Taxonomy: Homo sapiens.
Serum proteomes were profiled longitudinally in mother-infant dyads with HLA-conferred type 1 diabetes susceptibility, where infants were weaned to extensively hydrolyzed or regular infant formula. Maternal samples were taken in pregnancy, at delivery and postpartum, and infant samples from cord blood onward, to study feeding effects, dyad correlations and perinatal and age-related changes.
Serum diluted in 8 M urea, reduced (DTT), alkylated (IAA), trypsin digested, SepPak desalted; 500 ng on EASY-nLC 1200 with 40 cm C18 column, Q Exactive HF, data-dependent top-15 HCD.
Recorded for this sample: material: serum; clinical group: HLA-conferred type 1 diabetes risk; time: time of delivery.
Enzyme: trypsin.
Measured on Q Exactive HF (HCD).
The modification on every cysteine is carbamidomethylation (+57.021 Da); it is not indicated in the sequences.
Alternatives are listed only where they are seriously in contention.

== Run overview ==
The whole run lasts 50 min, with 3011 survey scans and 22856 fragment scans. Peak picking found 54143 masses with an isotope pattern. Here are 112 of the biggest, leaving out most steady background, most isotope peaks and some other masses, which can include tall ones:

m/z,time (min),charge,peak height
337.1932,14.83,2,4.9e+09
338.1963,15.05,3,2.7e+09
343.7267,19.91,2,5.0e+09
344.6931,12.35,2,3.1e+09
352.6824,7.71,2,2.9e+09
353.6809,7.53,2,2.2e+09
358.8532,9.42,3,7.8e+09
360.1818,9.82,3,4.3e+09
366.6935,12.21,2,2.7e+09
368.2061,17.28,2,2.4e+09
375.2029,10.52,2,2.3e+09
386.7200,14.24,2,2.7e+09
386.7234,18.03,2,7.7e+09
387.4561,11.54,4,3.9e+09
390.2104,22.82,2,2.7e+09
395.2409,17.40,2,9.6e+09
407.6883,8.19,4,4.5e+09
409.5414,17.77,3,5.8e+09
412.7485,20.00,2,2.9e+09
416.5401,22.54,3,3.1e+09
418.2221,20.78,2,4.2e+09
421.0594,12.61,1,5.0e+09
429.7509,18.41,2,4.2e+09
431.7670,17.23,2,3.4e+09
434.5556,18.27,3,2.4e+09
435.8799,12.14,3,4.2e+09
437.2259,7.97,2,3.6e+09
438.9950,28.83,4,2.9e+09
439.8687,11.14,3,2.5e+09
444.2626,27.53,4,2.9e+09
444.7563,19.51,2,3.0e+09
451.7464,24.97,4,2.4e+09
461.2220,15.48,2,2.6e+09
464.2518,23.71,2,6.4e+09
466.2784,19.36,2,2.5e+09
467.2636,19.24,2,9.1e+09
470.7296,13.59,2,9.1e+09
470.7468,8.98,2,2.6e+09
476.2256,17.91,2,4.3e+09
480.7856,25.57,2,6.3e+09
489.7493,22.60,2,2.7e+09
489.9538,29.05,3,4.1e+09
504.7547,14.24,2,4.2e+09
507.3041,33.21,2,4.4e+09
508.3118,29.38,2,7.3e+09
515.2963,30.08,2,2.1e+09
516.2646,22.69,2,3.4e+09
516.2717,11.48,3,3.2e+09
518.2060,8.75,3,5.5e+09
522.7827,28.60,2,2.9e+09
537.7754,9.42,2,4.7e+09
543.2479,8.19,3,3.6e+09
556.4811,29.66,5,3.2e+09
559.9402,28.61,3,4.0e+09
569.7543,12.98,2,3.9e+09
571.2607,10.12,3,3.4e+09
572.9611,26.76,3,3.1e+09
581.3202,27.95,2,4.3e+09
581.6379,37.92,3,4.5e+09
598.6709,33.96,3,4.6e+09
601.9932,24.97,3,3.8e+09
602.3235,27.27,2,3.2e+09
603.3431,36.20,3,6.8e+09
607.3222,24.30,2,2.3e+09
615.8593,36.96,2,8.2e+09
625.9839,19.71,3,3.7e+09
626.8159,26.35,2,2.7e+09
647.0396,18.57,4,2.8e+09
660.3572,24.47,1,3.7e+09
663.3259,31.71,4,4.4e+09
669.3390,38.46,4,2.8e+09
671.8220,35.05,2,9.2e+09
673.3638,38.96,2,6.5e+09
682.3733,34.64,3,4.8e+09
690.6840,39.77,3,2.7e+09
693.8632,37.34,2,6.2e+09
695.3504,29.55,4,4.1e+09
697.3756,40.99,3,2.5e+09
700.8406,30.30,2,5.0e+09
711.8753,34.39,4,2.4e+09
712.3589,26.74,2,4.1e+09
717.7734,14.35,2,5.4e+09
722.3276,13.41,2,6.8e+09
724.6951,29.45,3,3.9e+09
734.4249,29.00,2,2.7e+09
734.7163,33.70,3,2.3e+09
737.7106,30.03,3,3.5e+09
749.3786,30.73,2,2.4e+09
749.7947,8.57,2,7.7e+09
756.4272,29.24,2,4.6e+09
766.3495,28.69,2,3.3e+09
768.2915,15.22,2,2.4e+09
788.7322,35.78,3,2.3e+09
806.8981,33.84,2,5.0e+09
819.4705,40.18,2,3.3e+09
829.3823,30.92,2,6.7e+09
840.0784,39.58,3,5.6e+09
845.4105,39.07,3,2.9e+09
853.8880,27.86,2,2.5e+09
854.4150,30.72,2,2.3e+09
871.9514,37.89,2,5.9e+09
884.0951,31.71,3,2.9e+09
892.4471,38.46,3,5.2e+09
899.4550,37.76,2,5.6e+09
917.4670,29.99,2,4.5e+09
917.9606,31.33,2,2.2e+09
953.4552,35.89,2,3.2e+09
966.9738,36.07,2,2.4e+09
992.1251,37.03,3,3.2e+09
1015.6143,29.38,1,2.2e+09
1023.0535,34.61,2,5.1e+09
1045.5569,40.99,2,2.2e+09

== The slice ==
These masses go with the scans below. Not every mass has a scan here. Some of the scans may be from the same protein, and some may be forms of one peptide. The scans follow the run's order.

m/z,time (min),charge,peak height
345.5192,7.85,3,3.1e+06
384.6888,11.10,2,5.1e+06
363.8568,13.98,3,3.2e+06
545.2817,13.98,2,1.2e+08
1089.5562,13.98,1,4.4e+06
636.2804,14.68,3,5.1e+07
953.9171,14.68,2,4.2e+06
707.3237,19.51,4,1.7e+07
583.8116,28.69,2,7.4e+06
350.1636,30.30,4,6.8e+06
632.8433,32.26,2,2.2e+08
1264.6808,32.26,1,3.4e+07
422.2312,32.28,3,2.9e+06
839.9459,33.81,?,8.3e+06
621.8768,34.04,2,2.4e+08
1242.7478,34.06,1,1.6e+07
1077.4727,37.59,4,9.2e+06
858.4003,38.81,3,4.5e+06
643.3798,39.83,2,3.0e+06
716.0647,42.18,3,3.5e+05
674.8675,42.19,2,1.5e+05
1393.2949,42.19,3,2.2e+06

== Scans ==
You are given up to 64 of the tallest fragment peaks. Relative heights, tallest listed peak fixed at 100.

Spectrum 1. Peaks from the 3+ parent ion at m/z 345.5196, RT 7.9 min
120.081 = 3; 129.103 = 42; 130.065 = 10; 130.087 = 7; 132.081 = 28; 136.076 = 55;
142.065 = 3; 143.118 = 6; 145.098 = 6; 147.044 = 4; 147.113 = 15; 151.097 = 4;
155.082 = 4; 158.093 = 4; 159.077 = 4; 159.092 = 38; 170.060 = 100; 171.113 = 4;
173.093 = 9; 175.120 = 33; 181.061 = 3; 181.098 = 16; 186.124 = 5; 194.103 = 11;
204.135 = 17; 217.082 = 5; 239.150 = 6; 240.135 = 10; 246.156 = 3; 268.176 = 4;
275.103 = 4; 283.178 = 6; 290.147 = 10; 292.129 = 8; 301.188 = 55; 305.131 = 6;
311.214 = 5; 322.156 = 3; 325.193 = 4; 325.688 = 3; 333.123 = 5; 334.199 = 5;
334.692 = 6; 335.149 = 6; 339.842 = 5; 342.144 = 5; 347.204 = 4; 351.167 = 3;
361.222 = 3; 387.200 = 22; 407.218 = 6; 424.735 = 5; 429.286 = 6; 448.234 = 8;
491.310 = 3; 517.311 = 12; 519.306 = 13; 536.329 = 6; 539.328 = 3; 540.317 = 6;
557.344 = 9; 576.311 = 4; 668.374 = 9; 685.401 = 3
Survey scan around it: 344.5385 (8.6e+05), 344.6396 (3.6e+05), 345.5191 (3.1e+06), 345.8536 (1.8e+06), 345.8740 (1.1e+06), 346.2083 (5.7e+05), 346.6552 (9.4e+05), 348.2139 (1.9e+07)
Peptide candidates: {"WYQQKPGK": "99%"}
Source protein: Immunoglobulin kappa light chain (P0DOX7) (or a close relative)
Fragment ions: 129.103 (y1-H2O) | 130.087 (y1-NH3) | 136.076 (imm Y) | 147.113 (y1) | 151.097 (y3++) | 159.092 (imm W) | 186.124 (y2-H2O) | 204.135 (y2) | 283.178 (y3-H2O) | 301.188 (y3) | 322.156 (a2) | 334.692 (y6-NH3++) | 339.842 (prec-NH3+++) | 424.735 (y7++) | 429.286 (y4) | 540.317 (y5-NH3) | 557.344 (y5) | 668.374 (y6-NH3) | 685.401 (y6)

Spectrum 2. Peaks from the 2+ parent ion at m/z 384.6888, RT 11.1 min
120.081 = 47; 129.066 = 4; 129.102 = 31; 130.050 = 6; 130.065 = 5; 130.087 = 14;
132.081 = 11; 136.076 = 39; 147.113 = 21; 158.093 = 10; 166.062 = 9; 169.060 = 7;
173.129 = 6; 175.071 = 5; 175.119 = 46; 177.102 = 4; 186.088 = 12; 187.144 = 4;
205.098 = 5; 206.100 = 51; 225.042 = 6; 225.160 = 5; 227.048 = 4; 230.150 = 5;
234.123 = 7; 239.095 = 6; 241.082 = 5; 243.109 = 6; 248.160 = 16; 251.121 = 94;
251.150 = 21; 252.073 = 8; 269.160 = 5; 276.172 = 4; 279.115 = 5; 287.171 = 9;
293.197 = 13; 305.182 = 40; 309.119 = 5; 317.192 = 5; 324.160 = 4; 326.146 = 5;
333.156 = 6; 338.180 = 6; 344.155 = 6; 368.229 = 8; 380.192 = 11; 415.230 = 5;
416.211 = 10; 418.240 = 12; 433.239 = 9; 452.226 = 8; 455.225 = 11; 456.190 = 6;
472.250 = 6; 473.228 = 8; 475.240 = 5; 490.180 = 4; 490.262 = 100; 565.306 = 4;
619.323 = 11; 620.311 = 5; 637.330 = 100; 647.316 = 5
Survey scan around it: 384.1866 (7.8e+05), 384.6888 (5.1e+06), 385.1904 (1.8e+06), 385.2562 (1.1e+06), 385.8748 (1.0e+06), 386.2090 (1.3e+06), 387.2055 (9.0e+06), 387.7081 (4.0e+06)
Peptide candidates: {"MFGQGTK": "99%"}
Source protein: Immunoglobulin kappa light chain (P0DOX7)
Fragment ions: 120.081 (imm F) | 129.102 (y1-H2O) | 130.087 (y1-NH3) | 147.113 (y1) | 158.093 (internal-GQ-CO) | 177.102 (internal-FG-CO) | 186.088 (internal-GQ) | 205.098 (internal-FG) | 230.150 (y2-H2O) | 243.109 (internal-GQG) | 248.160 (y2) | 251.121 (a2) | 279.115 (b2) | 287.171 (y3-H2O) | 305.182 (y3) | 333.156 (internal-FGQ) | 344.155 (internal-GQGT) | 415.230 (y4-H2O) | 416.211 (y4-NH3) | 433.239 (y4) | 472.250 (y5-H2O) | 490.262 (y5) | 619.323 (y6-H2O) | 637.330 (y6)

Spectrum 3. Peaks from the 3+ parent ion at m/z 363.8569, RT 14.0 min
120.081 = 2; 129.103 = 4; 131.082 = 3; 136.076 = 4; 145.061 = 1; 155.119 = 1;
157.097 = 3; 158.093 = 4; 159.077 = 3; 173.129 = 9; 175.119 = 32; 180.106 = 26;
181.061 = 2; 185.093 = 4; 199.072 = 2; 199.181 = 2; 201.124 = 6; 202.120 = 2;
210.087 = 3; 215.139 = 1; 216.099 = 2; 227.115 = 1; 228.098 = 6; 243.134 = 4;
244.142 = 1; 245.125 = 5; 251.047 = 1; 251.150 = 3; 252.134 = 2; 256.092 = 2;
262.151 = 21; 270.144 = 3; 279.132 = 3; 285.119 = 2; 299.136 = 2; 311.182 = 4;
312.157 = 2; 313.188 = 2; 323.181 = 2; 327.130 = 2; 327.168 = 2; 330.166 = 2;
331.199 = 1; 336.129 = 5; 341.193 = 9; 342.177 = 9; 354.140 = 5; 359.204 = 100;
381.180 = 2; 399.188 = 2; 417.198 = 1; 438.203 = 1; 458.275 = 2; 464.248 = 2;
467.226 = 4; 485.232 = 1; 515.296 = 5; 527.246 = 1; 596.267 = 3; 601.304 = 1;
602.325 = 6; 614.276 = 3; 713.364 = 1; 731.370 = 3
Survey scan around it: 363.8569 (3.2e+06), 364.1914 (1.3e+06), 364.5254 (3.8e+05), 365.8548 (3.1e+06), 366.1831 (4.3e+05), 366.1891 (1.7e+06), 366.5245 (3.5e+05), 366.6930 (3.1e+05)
Peptide candidates: {"ASSLESGVPSR": "99%"}
Source protein: Immunoglobulin kappa light chain (P0DOX7) (or a close relative)
Fragment ions: 129.103 (internal-GV-CO) | 131.082 (a2) | 145.061 (internal-SG) | 157.097 (internal-GV) | 158.093 (y1-NH3) | 159.077 (b2) | 173.129 (internal-SL-CO) | 175.119 (y1) | 180.106 (y3++) | 185.093 (internal-PS) | 201.124 (internal-SL) | 215.139 (internal-LE-CO) | 228.098 (b3-H2O) | 243.134 (internal-LE) | 244.142 (y2-H2O) | 245.125 (y2-NH3) | 262.151 (y2) | 312.157 (internal-SLE-H2O) | 330.166 (internal-SLE) | 341.193 (y3-H2O) | 342.177 (y3-NH3) | 359.204 (y3) | 417.198 (internal-SSLE) | 458.275 (y4) | 515.296 (y5) | 602.325 (y6) | 614.276 (b7-H2O) | 713.364 (y7-H2O)

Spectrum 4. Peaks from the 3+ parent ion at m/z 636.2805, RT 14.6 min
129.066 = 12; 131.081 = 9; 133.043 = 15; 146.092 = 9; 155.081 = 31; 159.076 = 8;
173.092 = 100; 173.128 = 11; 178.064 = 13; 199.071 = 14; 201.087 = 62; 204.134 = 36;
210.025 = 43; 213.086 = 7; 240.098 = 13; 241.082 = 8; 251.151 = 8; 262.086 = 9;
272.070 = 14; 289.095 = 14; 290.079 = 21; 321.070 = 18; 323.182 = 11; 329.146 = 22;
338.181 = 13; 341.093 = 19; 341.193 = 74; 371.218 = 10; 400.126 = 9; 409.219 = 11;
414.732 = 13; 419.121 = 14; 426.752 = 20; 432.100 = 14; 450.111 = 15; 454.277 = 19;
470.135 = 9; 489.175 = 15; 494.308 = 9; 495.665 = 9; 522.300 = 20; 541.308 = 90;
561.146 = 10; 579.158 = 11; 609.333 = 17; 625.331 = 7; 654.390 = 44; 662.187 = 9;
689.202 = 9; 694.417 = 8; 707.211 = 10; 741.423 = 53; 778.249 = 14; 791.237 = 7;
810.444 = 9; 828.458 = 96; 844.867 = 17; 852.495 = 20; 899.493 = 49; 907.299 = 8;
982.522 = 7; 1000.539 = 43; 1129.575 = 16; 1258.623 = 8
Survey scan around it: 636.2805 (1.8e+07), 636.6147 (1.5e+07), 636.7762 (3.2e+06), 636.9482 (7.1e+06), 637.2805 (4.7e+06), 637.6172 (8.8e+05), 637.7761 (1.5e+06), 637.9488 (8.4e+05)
Peptide candidates: {"AEQCCEETASSISLHGK": "99%"}
Source protein: Complement component C9 (C9, P02748)
Fragment ions: 131.081 (internal-AS-CO) | 133.043 (imm C(cam)) | 159.076 (internal-AS) | 173.092 (a2) | 201.087 (b2) | 204.134 (y2) | 251.151 (internal-LH) | 262.086 (internal-CE-CO) | 272.070 (internal-CE-H2O) | 289.095 (internal-QC) | 290.079 (internal-CE) | 321.070 (internal-CC) | 323.182 (y3-H2O) | 329.146 (b3) | 338.181 (internal-SLH) | 341.193 (y3) | 371.218 (y7++) | 414.732 (y8++) | 419.121 (internal-CEE) | 432.100 (internal-CCE-H2O) | 450.111 (internal-CCE) | 454.277 (y4) | 489.175 (b4) | 541.308 (y5) | 654.390 (y6) | 741.423 (y7) | 778.249 (b6) | 810.444 (y8-H2O) | 828.458 (y8) | 844.867 (y15-H2O++) | 899.493 (y9) | 907.299 (b7) | 982.522 (y10-H2O) | 1000.539 (y10) | 1129.575 (y11) | 1258.623 (y12)

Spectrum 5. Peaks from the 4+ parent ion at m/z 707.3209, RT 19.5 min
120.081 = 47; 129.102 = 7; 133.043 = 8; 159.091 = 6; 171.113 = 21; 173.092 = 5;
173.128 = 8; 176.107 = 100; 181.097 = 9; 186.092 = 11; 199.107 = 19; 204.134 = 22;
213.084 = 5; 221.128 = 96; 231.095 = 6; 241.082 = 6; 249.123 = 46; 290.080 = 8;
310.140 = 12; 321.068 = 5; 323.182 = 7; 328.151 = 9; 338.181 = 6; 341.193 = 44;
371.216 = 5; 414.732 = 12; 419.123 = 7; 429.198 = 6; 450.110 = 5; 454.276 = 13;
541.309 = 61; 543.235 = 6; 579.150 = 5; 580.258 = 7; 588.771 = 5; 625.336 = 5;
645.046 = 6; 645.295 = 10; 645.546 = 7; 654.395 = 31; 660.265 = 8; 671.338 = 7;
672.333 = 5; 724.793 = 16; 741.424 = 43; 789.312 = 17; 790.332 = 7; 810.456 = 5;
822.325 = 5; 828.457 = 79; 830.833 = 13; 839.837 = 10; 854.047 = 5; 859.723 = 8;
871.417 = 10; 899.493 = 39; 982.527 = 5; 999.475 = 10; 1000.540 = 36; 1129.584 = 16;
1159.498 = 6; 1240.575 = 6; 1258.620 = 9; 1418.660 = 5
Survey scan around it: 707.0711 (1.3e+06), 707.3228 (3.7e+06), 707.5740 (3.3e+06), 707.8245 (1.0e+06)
Compared with scan 4, this peptide measures about 919.43 Da heavier. The peaks in common include scan 4's y7, y7++, y8, y8++, y9, y10, y11 and y12.
Peptide candidates: {"FTPTETN[Deamidated]KAEQCCEETASSISLHGK": "55%", "FTPTETNKAEQ[Deamidated]CCEETASSISLHGK": "20%", "FTPTETNKAEQCCEETASSISLHGK via the M+1 peak": "10%"}
Source protein: Complement component C9 (C9, P02748)
Fragment ions under the best match: 120.081 (imm F) | 129.102 (y1-H2O) | 133.043 (imm C(cam)) | 171.113 (internal-TP-CO) | 173.092 (internal-TA) | 181.097 (internal-TP-H2O) | 199.107 (internal-TP) | 204.134 (y2) | 213.084 (internal-TE-H2O) | 221.128 (a2) | 231.095 (internal-TE) | 249.123 (b2) | 290.080 (internal-CE) | 310.140 (internal-PTE-H2O) | 321.068 (internal-CC) | 323.182 (y3-H2O) | 328.151 (internal-PTE) | 338.181 (internal-SLH) | 341.193 (y3) | 371.216 (y7++) | 414.732 (y8++) | 419.123 (internal-CEE) | 429.198 (internal-TPTE) | 450.110 (internal-CCE) | 454.276 (y4) | 541.309 (y5) | 579.150 (internal-CCEE) | 654.395 (y6) | 741.424 (y7) | 828.457 (y8) | 899.493 (y9) | 982.527 (y10-H2O) | 1000.540 (y10) | 1129.584 (y11) | 1258.620 (y12) | 1418.660 (y13)

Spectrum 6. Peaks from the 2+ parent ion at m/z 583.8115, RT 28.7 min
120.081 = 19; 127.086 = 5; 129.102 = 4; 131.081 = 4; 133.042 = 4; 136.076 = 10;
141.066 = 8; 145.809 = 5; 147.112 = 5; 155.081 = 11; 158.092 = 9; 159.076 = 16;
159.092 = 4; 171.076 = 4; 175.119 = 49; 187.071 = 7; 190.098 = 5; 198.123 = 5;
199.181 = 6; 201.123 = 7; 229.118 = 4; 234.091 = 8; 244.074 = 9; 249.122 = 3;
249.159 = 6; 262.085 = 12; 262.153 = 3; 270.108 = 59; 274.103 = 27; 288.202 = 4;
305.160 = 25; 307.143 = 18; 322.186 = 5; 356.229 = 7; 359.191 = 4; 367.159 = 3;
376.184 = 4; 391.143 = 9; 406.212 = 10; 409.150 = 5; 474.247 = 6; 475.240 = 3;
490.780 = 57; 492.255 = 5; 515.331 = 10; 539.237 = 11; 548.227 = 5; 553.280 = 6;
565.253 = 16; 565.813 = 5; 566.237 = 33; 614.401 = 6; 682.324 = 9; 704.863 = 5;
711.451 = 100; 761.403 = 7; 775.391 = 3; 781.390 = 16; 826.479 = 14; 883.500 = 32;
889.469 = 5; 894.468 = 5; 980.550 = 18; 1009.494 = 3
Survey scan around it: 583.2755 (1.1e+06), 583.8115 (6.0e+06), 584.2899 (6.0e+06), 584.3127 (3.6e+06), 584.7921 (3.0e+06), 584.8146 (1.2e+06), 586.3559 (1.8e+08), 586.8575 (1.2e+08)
Peptide candidates: {"GEPGDPVNLLR": "99%"}
Source protein: Ficolin-3 (FCN3, O75636)
Fragment ions: 127.086 (internal-PG-CO) | 155.081 (internal-PG) | 158.092 (y1-NH3) | 159.076 (a2) | 175.119 (y1) | 187.071 (b2) | 270.108 (internal-PGD) | 288.202 (y2) | 356.229 (y6++) | 367.159 (internal-PGDP) | 490.780 (y9++) | 515.331 (y4) | 614.401 (y5) | 711.451 (y6) | 826.479 (y7) | 883.500 (y8) | 980.550 (y9)
Probably co-isolated: TGDIVEFVCK [z=2] - 147.112 (y1) | 274.103 (b3) | 307.143 (y2) | 406.212 (y3) | 553.280 (y4) | 682.324 (y5) | 781.390 (y6)

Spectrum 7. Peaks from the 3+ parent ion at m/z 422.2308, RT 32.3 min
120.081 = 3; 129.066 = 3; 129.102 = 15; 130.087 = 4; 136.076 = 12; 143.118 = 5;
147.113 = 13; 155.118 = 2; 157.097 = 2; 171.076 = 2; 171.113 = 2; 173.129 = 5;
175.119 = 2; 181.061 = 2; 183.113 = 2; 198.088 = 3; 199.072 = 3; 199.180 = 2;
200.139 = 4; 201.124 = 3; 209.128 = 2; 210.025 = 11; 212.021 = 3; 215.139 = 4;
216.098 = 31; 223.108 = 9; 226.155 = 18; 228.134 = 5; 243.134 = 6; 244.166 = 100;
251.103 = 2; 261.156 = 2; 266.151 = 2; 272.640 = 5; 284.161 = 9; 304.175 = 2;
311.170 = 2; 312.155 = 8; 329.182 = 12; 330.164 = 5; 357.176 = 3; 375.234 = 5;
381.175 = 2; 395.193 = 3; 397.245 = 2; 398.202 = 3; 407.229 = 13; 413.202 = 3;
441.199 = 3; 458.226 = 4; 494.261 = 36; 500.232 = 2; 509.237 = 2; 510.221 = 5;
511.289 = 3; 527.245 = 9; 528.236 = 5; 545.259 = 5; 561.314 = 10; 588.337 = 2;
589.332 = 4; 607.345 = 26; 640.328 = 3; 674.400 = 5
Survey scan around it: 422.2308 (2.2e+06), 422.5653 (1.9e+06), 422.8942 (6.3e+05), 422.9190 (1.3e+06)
Peptide candidates: {"TNLESILSYPK": "99%"}
Source protein: Plasma protease C1 inhibitor (SERPING1, P05155)
Fragment ions: 129.102 (y1-H2O) | 130.087 (y1-NH3) | 136.076 (imm Y) | 147.113 (y1) | 173.129 (internal-SI-CO) | 183.113 (internal-SI-H2O) | 198.088 (b2-H2O) | 199.072 (b2-NH3) | 200.139 (internal-NL-CO) | 201.124 (internal-SI) | 215.139 (internal-LE-CO) | 216.098 (b2) | 223.108 (internal-SY-CO) | 226.155 (y2-H2O) | 228.134 (internal-NL) | 243.134 (internal-LE) | 244.166 (y2) | 251.103 (internal-SY) | 304.175 (y5++) | 311.170 (b3-H2O) | 312.155 (b3-NH3) | 329.182 (b3) | 330.164 (internal-LES) | 357.176 (internal-NLE) | 407.229 (y3) | 441.199 (b4-NH3) | 458.226 (b4) | 494.261 (y4) | 527.245 (b5-H2O) | 545.259 (b5) | 589.332 (y5-H2O) | 607.345 (y5) | 640.328 (b6-H2O)

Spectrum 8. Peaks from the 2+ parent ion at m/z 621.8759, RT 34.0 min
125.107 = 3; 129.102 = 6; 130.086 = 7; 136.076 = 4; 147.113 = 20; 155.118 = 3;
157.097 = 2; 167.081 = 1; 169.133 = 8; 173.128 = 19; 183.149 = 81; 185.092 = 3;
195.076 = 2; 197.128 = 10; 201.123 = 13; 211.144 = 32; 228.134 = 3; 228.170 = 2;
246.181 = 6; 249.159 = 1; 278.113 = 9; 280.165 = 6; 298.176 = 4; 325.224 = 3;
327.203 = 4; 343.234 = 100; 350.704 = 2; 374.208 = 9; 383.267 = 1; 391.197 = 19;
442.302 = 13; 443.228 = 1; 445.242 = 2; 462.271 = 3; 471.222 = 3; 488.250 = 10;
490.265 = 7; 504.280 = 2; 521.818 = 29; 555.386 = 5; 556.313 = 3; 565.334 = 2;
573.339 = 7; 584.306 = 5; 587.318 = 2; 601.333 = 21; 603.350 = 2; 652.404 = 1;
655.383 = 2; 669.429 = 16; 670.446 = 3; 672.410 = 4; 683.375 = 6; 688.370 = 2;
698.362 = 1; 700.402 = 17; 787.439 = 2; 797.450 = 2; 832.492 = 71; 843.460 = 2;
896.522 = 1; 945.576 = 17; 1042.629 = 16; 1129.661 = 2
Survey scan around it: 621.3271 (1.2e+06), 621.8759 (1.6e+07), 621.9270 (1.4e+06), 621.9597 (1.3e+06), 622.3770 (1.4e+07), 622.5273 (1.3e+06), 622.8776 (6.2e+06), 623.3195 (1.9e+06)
Peptide candidates: {"LSPIYNLVPVK": "99%"}
Source protein: Complement component C9 (C9, P02748)
Fragment ions: 129.102 (y1-H2O) | 130.086 (y1-NH3) | 136.076 (imm Y) | 147.113 (y1) | 157.097 (internal-SP-CO) | 167.081 (internal-SP-H2O) | 169.133 (internal-VP-CO) | 173.128 (a2) | 183.149 (internal-PI-CO) | 185.092 (internal-SP) | 197.128 (internal-VP) | 201.123 (b2) | 211.144 (internal-PI) | 228.134 (internal-NL) | 228.170 (y2-H2O) | 246.181 (y2) | 278.113 (internal-YN) | 280.165 (b3-H2O) | 298.176 (b3) | 325.224 (y3-H2O) | 327.203 (internal-NLV) | 343.234 (y3) | 374.208 (internal-PIY) | 391.197 (internal-IYN) | 442.302 (y4) | 488.250 (internal-PIYN) | 490.265 (internal-YNLV) | 504.280 (internal-IYNL) | 521.818 (y9++) | 555.386 (y5) | 556.313 (b5-H2O) | 565.334 (y10++) | 601.333 (internal-PIYNL) | 652.404 (y6-NH3) | 669.429 (y6) | 688.370 (b6) | 700.402 (internal-PIYNLV) | 832.492 (y7) | 945.576 (y8) | 1042.629 (y9) | 1129.661 (y10)

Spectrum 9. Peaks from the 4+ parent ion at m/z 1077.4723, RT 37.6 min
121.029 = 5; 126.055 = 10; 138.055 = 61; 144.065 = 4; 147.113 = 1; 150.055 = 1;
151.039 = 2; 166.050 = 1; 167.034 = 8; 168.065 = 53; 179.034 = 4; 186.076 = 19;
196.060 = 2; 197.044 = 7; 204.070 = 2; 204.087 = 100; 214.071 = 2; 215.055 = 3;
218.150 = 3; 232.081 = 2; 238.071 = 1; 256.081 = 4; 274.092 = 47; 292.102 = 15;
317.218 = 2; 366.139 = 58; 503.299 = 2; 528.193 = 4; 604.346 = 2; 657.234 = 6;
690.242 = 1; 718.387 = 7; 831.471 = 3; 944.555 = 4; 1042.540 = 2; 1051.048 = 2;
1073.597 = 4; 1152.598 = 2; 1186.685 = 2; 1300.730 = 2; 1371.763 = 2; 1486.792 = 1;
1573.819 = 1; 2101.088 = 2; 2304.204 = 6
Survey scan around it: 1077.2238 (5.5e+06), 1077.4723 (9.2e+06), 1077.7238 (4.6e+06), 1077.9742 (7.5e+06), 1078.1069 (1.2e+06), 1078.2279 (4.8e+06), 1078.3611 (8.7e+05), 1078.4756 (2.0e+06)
Peptide candidates: {"VLSN[Glycan:HexNAc4Hex5NeuAc2]NSDANLELINTWVAK via the M+1 peak": "90%"}
Source protein: Plasma protease C1 inhibitor (SERPING1, P05155)
Fragment ions: 138.055 (HexNAc fragment) | 144.065 (HexNAc fragment) | 147.113 (y1) | 168.065 (HexNAc-2H2O) | 186.076 (HexNAc-H2O) | 204.087 (HexNAc) | 218.150 (y2) | 274.092 (NeuAc-H2O) | 292.102 (NeuAc) | 317.218 (y3) | 366.139 (HexHexNAc) | 503.299 (y4) | 528.193 (Hex2HexNAc) | 604.346 (y5) | 657.234 (HexHexNAcNeuAc) | 718.387 (y6) | 831.471 (y7) | 944.555 (y8) | 1051.048 (Y0++) | 1073.597 (y9) | 1152.598 (Y1++) | 1186.685 (y10) | 1300.730 (y11) | 1371.763 (y12) | 1486.792 (y13) | 1573.819 (y14) | 2101.088 (Y0)

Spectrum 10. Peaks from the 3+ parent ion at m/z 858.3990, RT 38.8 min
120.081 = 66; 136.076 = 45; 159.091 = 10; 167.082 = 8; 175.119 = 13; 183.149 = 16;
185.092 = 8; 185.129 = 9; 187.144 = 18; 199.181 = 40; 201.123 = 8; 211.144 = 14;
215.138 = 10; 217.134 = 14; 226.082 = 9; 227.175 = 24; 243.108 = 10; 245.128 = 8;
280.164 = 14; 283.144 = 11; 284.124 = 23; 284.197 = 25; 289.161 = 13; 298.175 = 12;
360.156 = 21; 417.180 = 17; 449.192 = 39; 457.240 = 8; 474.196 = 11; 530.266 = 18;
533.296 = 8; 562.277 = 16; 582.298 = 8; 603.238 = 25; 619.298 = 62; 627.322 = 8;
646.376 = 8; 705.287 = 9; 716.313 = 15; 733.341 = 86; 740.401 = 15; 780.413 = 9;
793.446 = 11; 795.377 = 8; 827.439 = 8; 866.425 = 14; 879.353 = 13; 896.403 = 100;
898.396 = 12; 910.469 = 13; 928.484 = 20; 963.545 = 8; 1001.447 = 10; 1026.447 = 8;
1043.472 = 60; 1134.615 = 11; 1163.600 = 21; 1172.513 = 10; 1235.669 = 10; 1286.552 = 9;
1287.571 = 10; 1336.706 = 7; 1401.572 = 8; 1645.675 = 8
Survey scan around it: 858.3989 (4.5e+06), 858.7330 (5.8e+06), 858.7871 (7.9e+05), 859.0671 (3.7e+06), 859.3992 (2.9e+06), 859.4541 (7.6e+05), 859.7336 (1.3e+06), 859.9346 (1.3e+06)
Peptide candidates: {"ILGMDPLSTPFDNEFYNGLCNR": "99%"}
Source protein: Complement component C9 (C9, P02748)
Fragment ions: 120.081 (imm F) | 136.076 (imm Y) | 175.119 (y1) | 183.149 (internal-PL-CO) | 199.181 (a2) | 201.123 (internal-LS) | 211.144 (internal-PL) | 217.134 (internal-PF-CO) | 227.175 (b2) | 245.128 (internal-PF) | 280.164 (internal-PLS-H2O) | 284.197 (b3) | 289.161 (y2) | 298.175 (internal-PLS) | 360.156 (internal-PFD) | 417.180 (internal-LGMD) | 449.192 (y3) | 474.196 (internal-PFDN) | 530.266 (b5) | 562.277 (y4) | 603.238 (internal-PFDNE) | 619.298 (y5) | 627.322 (b6) | 716.313 (y6-NH3) | 733.341 (y6) | 740.401 (b7) | 827.439 (b8) | 896.403 (y7) | 910.469 (b9-H2O) | 928.484 (b9) | 1026.447 (y8-NH3) | 1043.472 (y8) | 1172.513 (y9) | 1286.552 (y10) | 1401.572 (y11)

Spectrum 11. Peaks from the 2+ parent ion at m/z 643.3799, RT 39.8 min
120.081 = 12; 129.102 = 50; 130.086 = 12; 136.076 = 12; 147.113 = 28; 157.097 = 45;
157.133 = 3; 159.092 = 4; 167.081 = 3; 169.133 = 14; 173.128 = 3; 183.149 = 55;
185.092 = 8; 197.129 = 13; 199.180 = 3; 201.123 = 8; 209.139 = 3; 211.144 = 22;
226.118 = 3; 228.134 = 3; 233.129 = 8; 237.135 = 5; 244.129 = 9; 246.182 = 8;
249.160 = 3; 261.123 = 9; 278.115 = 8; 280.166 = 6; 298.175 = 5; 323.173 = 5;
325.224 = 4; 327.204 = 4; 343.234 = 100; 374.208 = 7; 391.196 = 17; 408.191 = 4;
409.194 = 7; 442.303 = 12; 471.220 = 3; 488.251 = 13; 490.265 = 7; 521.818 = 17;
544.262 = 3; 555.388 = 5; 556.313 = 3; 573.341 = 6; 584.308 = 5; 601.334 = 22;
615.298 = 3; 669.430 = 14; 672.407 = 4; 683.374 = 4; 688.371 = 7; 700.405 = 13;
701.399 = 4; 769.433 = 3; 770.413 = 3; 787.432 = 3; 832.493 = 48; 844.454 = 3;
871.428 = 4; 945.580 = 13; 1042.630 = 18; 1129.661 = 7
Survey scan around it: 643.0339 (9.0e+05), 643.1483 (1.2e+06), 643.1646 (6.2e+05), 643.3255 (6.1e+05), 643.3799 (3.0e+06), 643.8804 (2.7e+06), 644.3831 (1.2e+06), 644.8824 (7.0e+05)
Relative to scan 8, the neutral mass is about 43.01 Da heavier. Recurring here: that scan's y4, y5, y6, y7, y8, y9, y9++ and y10. Shifted by that mass: scan 8's b2 to 244.129.
Peptide candidates: {"[Carbamyl]-LSPIYNLVPVK": "90%"}
Source protein: Complement component C9 (C9, P02748)
Fragment ions: 129.102 (a1) | 130.086 (y1-NH3) | 136.076 (imm Y) | 147.113 (y1) | 157.097 (b1) | 167.081 (internal-SP-H2O) | 169.133 (internal-VP-CO) | 183.149 (internal-PI-CO) | 185.092 (internal-SP) | 197.129 (internal-VP) | 211.144 (internal-PI) | 226.118 (b2-H2O) | 228.134 (internal-NL) | 244.129 (b2) | 246.182 (y2) | 278.115 (internal-YN) | 280.166 (internal-SPI-H2O) | 298.175 (internal-SPI) | 323.173 (b3-H2O) | 325.224 (y3-H2O) | 327.204 (internal-NLV) | 343.234 (y3) | 374.208 (internal-PIY) | 391.196 (internal-IYN) | 442.303 (y4) | 488.251 (internal-PIYN) | 490.265 (internal-YNLV) | 521.818 (y9++) | 555.388 (y5) | 601.334 (internal-PIYNL) | 669.430 (y6) | 700.405 (internal-PIYNLV) | 832.493 (y7) | 844.454 (b7) | 945.580 (y8) | 1042.630 (y9) | 1129.661 (y10)

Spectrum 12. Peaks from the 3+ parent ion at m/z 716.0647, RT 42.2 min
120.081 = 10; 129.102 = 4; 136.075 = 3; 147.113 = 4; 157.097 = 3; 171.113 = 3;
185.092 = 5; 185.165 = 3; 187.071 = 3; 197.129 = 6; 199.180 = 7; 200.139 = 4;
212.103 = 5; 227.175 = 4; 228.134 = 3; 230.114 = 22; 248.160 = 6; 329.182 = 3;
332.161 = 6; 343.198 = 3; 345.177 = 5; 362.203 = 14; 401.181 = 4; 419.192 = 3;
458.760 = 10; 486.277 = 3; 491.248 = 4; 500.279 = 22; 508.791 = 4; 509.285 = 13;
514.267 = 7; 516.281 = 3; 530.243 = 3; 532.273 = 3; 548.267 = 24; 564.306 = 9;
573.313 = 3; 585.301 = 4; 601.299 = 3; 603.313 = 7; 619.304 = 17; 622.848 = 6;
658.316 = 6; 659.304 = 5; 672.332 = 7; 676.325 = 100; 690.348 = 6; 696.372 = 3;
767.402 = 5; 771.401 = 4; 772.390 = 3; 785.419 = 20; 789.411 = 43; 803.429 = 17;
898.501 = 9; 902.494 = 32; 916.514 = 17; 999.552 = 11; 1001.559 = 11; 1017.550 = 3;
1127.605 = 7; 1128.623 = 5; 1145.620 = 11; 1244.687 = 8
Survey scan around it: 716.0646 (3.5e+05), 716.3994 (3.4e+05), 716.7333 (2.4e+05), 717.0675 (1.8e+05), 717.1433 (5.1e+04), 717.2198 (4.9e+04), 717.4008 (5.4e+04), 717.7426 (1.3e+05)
Peptide candidates: {"SPFSIASLLTQVLLGAGENTK": "99%"}
Source protein: Plasma protease C1 inhibitor (SERPING1, P05155)
Fragment ions: 120.081 (imm F) | 129.102 (y1-H2O) | 147.113 (y1) | 157.097 (a2) | 171.113 (internal-LG) | 185.092 (b2) | 187.071 (internal-GE) | 199.180 (internal-LL-CO) | 200.139 (internal-QV-CO) | 212.103 (internal-TQ-H2O) | 227.175 (internal-LL) | 228.134 (internal-QV) | 230.114 (internal-TQ) | 248.160 (y2) | 329.182 (internal-TQV) | 332.161 (b3) | 343.198 (internal-LTQ) | 345.177 (y3-NH3) | 362.203 (y3) | 401.181 (b4-H2O) | 419.192 (b4) | 491.248 (y4) | 514.267 (b5-H2O) | 516.281 (internal-PFSIA) | 532.273 (b5) | 548.267 (y5) | 585.301 (b6-H2O) | 601.299 (y6-H2O) | 603.313 (b6) | 619.304 (y6) | 658.316 (y7-H2O) | 659.304 (y7-NH3) | 672.332 (b7-H2O) | 676.325 (y7) | 690.348 (b7) | 771.401 (y8-H2O) | 772.390 (y8-NH3) | 785.419 (b8-H2O) | 789.411 (y8) | 803.429 (b8) | 898.501 (b9-H2O) | 902.494 (y9) | 916.514 (b9) | 999.552 (b10-H2O) | 1001.559 (y10) | 1127.605 (b11-H2O) | 1145.620 (b11) | 1244.687 (b12)

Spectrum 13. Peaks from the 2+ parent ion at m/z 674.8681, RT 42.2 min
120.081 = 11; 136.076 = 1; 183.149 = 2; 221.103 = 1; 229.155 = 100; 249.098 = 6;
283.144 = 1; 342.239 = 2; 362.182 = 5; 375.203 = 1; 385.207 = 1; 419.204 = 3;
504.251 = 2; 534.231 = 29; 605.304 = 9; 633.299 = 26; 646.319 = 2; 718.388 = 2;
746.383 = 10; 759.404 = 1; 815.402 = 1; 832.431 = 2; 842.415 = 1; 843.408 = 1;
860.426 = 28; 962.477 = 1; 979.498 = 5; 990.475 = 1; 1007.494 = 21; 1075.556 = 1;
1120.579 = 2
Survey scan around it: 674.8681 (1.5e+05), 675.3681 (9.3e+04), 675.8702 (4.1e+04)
Peptide candidates: {"[Gln->pyro-Glu]-QHLGDVLNFLPL": "99%"}
Source protein: Complement C2 (C2, P06681)
Fragment ions: 120.081 (imm F) | 221.103 (a2) | 229.155 (y2) | 249.098 (b2) | 342.239 (y3) | 362.182 (b3) | 375.203 (internal-LNF) | 385.207 (internal-LGDV) | 419.204 (b4) | 504.251 (b9++) | 534.231 (b5) | 605.304 (a6) | 633.299 (b6) | 718.388 (a7) | 746.383 (b7) | 832.431 (a8) | 842.415 (b8-H2O) | 860.426 (b8) | 979.498 (a9) | 990.475 (b9-NH3) | 1007.494 (b9) | 1120.579 (b10)

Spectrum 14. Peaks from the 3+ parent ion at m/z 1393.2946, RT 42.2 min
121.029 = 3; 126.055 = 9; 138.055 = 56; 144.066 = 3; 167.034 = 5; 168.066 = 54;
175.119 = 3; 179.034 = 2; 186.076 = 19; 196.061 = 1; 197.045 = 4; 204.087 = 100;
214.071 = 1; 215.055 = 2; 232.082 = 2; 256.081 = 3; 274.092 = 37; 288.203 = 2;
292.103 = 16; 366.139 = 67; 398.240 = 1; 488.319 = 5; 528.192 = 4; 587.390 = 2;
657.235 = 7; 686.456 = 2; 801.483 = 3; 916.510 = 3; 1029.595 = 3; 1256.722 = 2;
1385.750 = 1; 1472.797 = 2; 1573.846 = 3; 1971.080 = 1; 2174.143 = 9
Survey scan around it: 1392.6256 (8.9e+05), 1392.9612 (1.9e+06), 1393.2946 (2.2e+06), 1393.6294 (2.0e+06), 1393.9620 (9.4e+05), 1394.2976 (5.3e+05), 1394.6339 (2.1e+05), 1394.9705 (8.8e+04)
Peptide candidates: {"AVN[Glycan:HexNAc4Hex5NeuAc2]ITSENLIDDVVSLIR via the M+2 peak": "90%"}
Source protein: Complement component C9 (C9, P02748)
Fragment ions: 138.055 (HexNAc fragment) | 144.066 (HexNAc fragment) | 168.066 (HexNAc-2H2O) | 175.119 (y1) | 186.076 (HexNAc-H2O) | 204.087 (HexNAc) | 274.092 (NeuAc-H2O) | 288.203 (y2) | 292.103 (NeuAc) | 366.139 (HexHexNAc) | 398.240 (b4) | 488.319 (y4) | 528.192 (Hex2HexNAc) | 587.390 (y5) | 657.235 (HexHexNAcNeuAc) | 686.456 (y6) | 801.483 (y7) | 916.510 (y8) | 1029.595 (y9) | 1256.722 (y11) | 1472.797 (y13) | 1573.846 (y14) | 1971.080 (Y0) | 2174.143 (Y1)

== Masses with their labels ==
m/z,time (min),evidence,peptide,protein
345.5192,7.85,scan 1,WYQQKPGK,Immunoglobulin kappa light chain (P0DOX7) (or a close relative)
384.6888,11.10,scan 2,MFGQGTK,Immunoglobulin kappa light chain (P0DOX7)
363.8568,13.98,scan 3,ASSLESGVPSR,Immunoglobulin kappa light chain (P0DOX7) (or a close relative)
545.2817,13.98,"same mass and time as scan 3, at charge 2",ASSLESGVPSR,Immunoglobulin kappa light chain (P0DOX7) (or a close relative)
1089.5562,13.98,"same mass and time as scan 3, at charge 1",ASSLESGVPSR,Immunoglobulin kappa light chain (P0DOX7) (or a close relative)
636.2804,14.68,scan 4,AEQCCEETASSISLHGK,C9
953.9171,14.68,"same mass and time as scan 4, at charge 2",AEQCCEETASSISLHGK,C9
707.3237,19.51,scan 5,FTPTETN[Deamidated]KAEQCCEETASSISLHGK (modification uncertain),C9
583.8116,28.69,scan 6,GEPGDPVNLLR,FCN3
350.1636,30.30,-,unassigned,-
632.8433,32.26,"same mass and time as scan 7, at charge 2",TNLESILSYPK,SERPING1
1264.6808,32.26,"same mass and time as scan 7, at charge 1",TNLESILSYPK,SERPING1
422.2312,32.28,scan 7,TNLESILSYPK,SERPING1
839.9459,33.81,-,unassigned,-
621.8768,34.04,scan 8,LSPIYNLVPVK,C9
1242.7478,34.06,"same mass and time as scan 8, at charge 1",LSPIYNLVPVK,C9
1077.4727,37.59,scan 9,VLSN[Glycan:HexNAc4Hex5NeuAc2]NSDANLELINTWVAK via the M+1 peak,SERPING1
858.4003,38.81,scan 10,ILGMDPLSTPFDNEFYNGLCNR,C9
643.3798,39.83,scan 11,[Carbamyl]-LSPIYNLVPVK,C9
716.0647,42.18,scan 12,SPFSIASLLTQVLLGAGENTK,SERPING1
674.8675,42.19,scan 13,[Gln->pyro-Glu]-QHLGDVLNFLPL,C2
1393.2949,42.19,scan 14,AVN[Glycan:HexNAc4Hex5NeuAc2]ITSENLIDDVVSLIR via the M+2 peak,C9

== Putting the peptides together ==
- Scans 1, 2 and 3: 3 peptides of Immunoglobulin kappa light chain (P0DOX7). These scans cover residues 35-42, 51-61 and 97-103 of its 214 residues. 2 of the peptides could also come from a close relative.
- Scans 4, 5, 8, 10, 11 and 14: 5 peptides of Complement component C9 (C9, P02748). These scans cover residues 162-183, 243-267, 413-430 and 473-483 of its 559 residues.
- Scans 7, 9 and 12: 3 peptides of Plasma protease C1 inhibitor (SERPING1, P05155). These scans cover residues 170-201 and 250-268 of its 500 residues.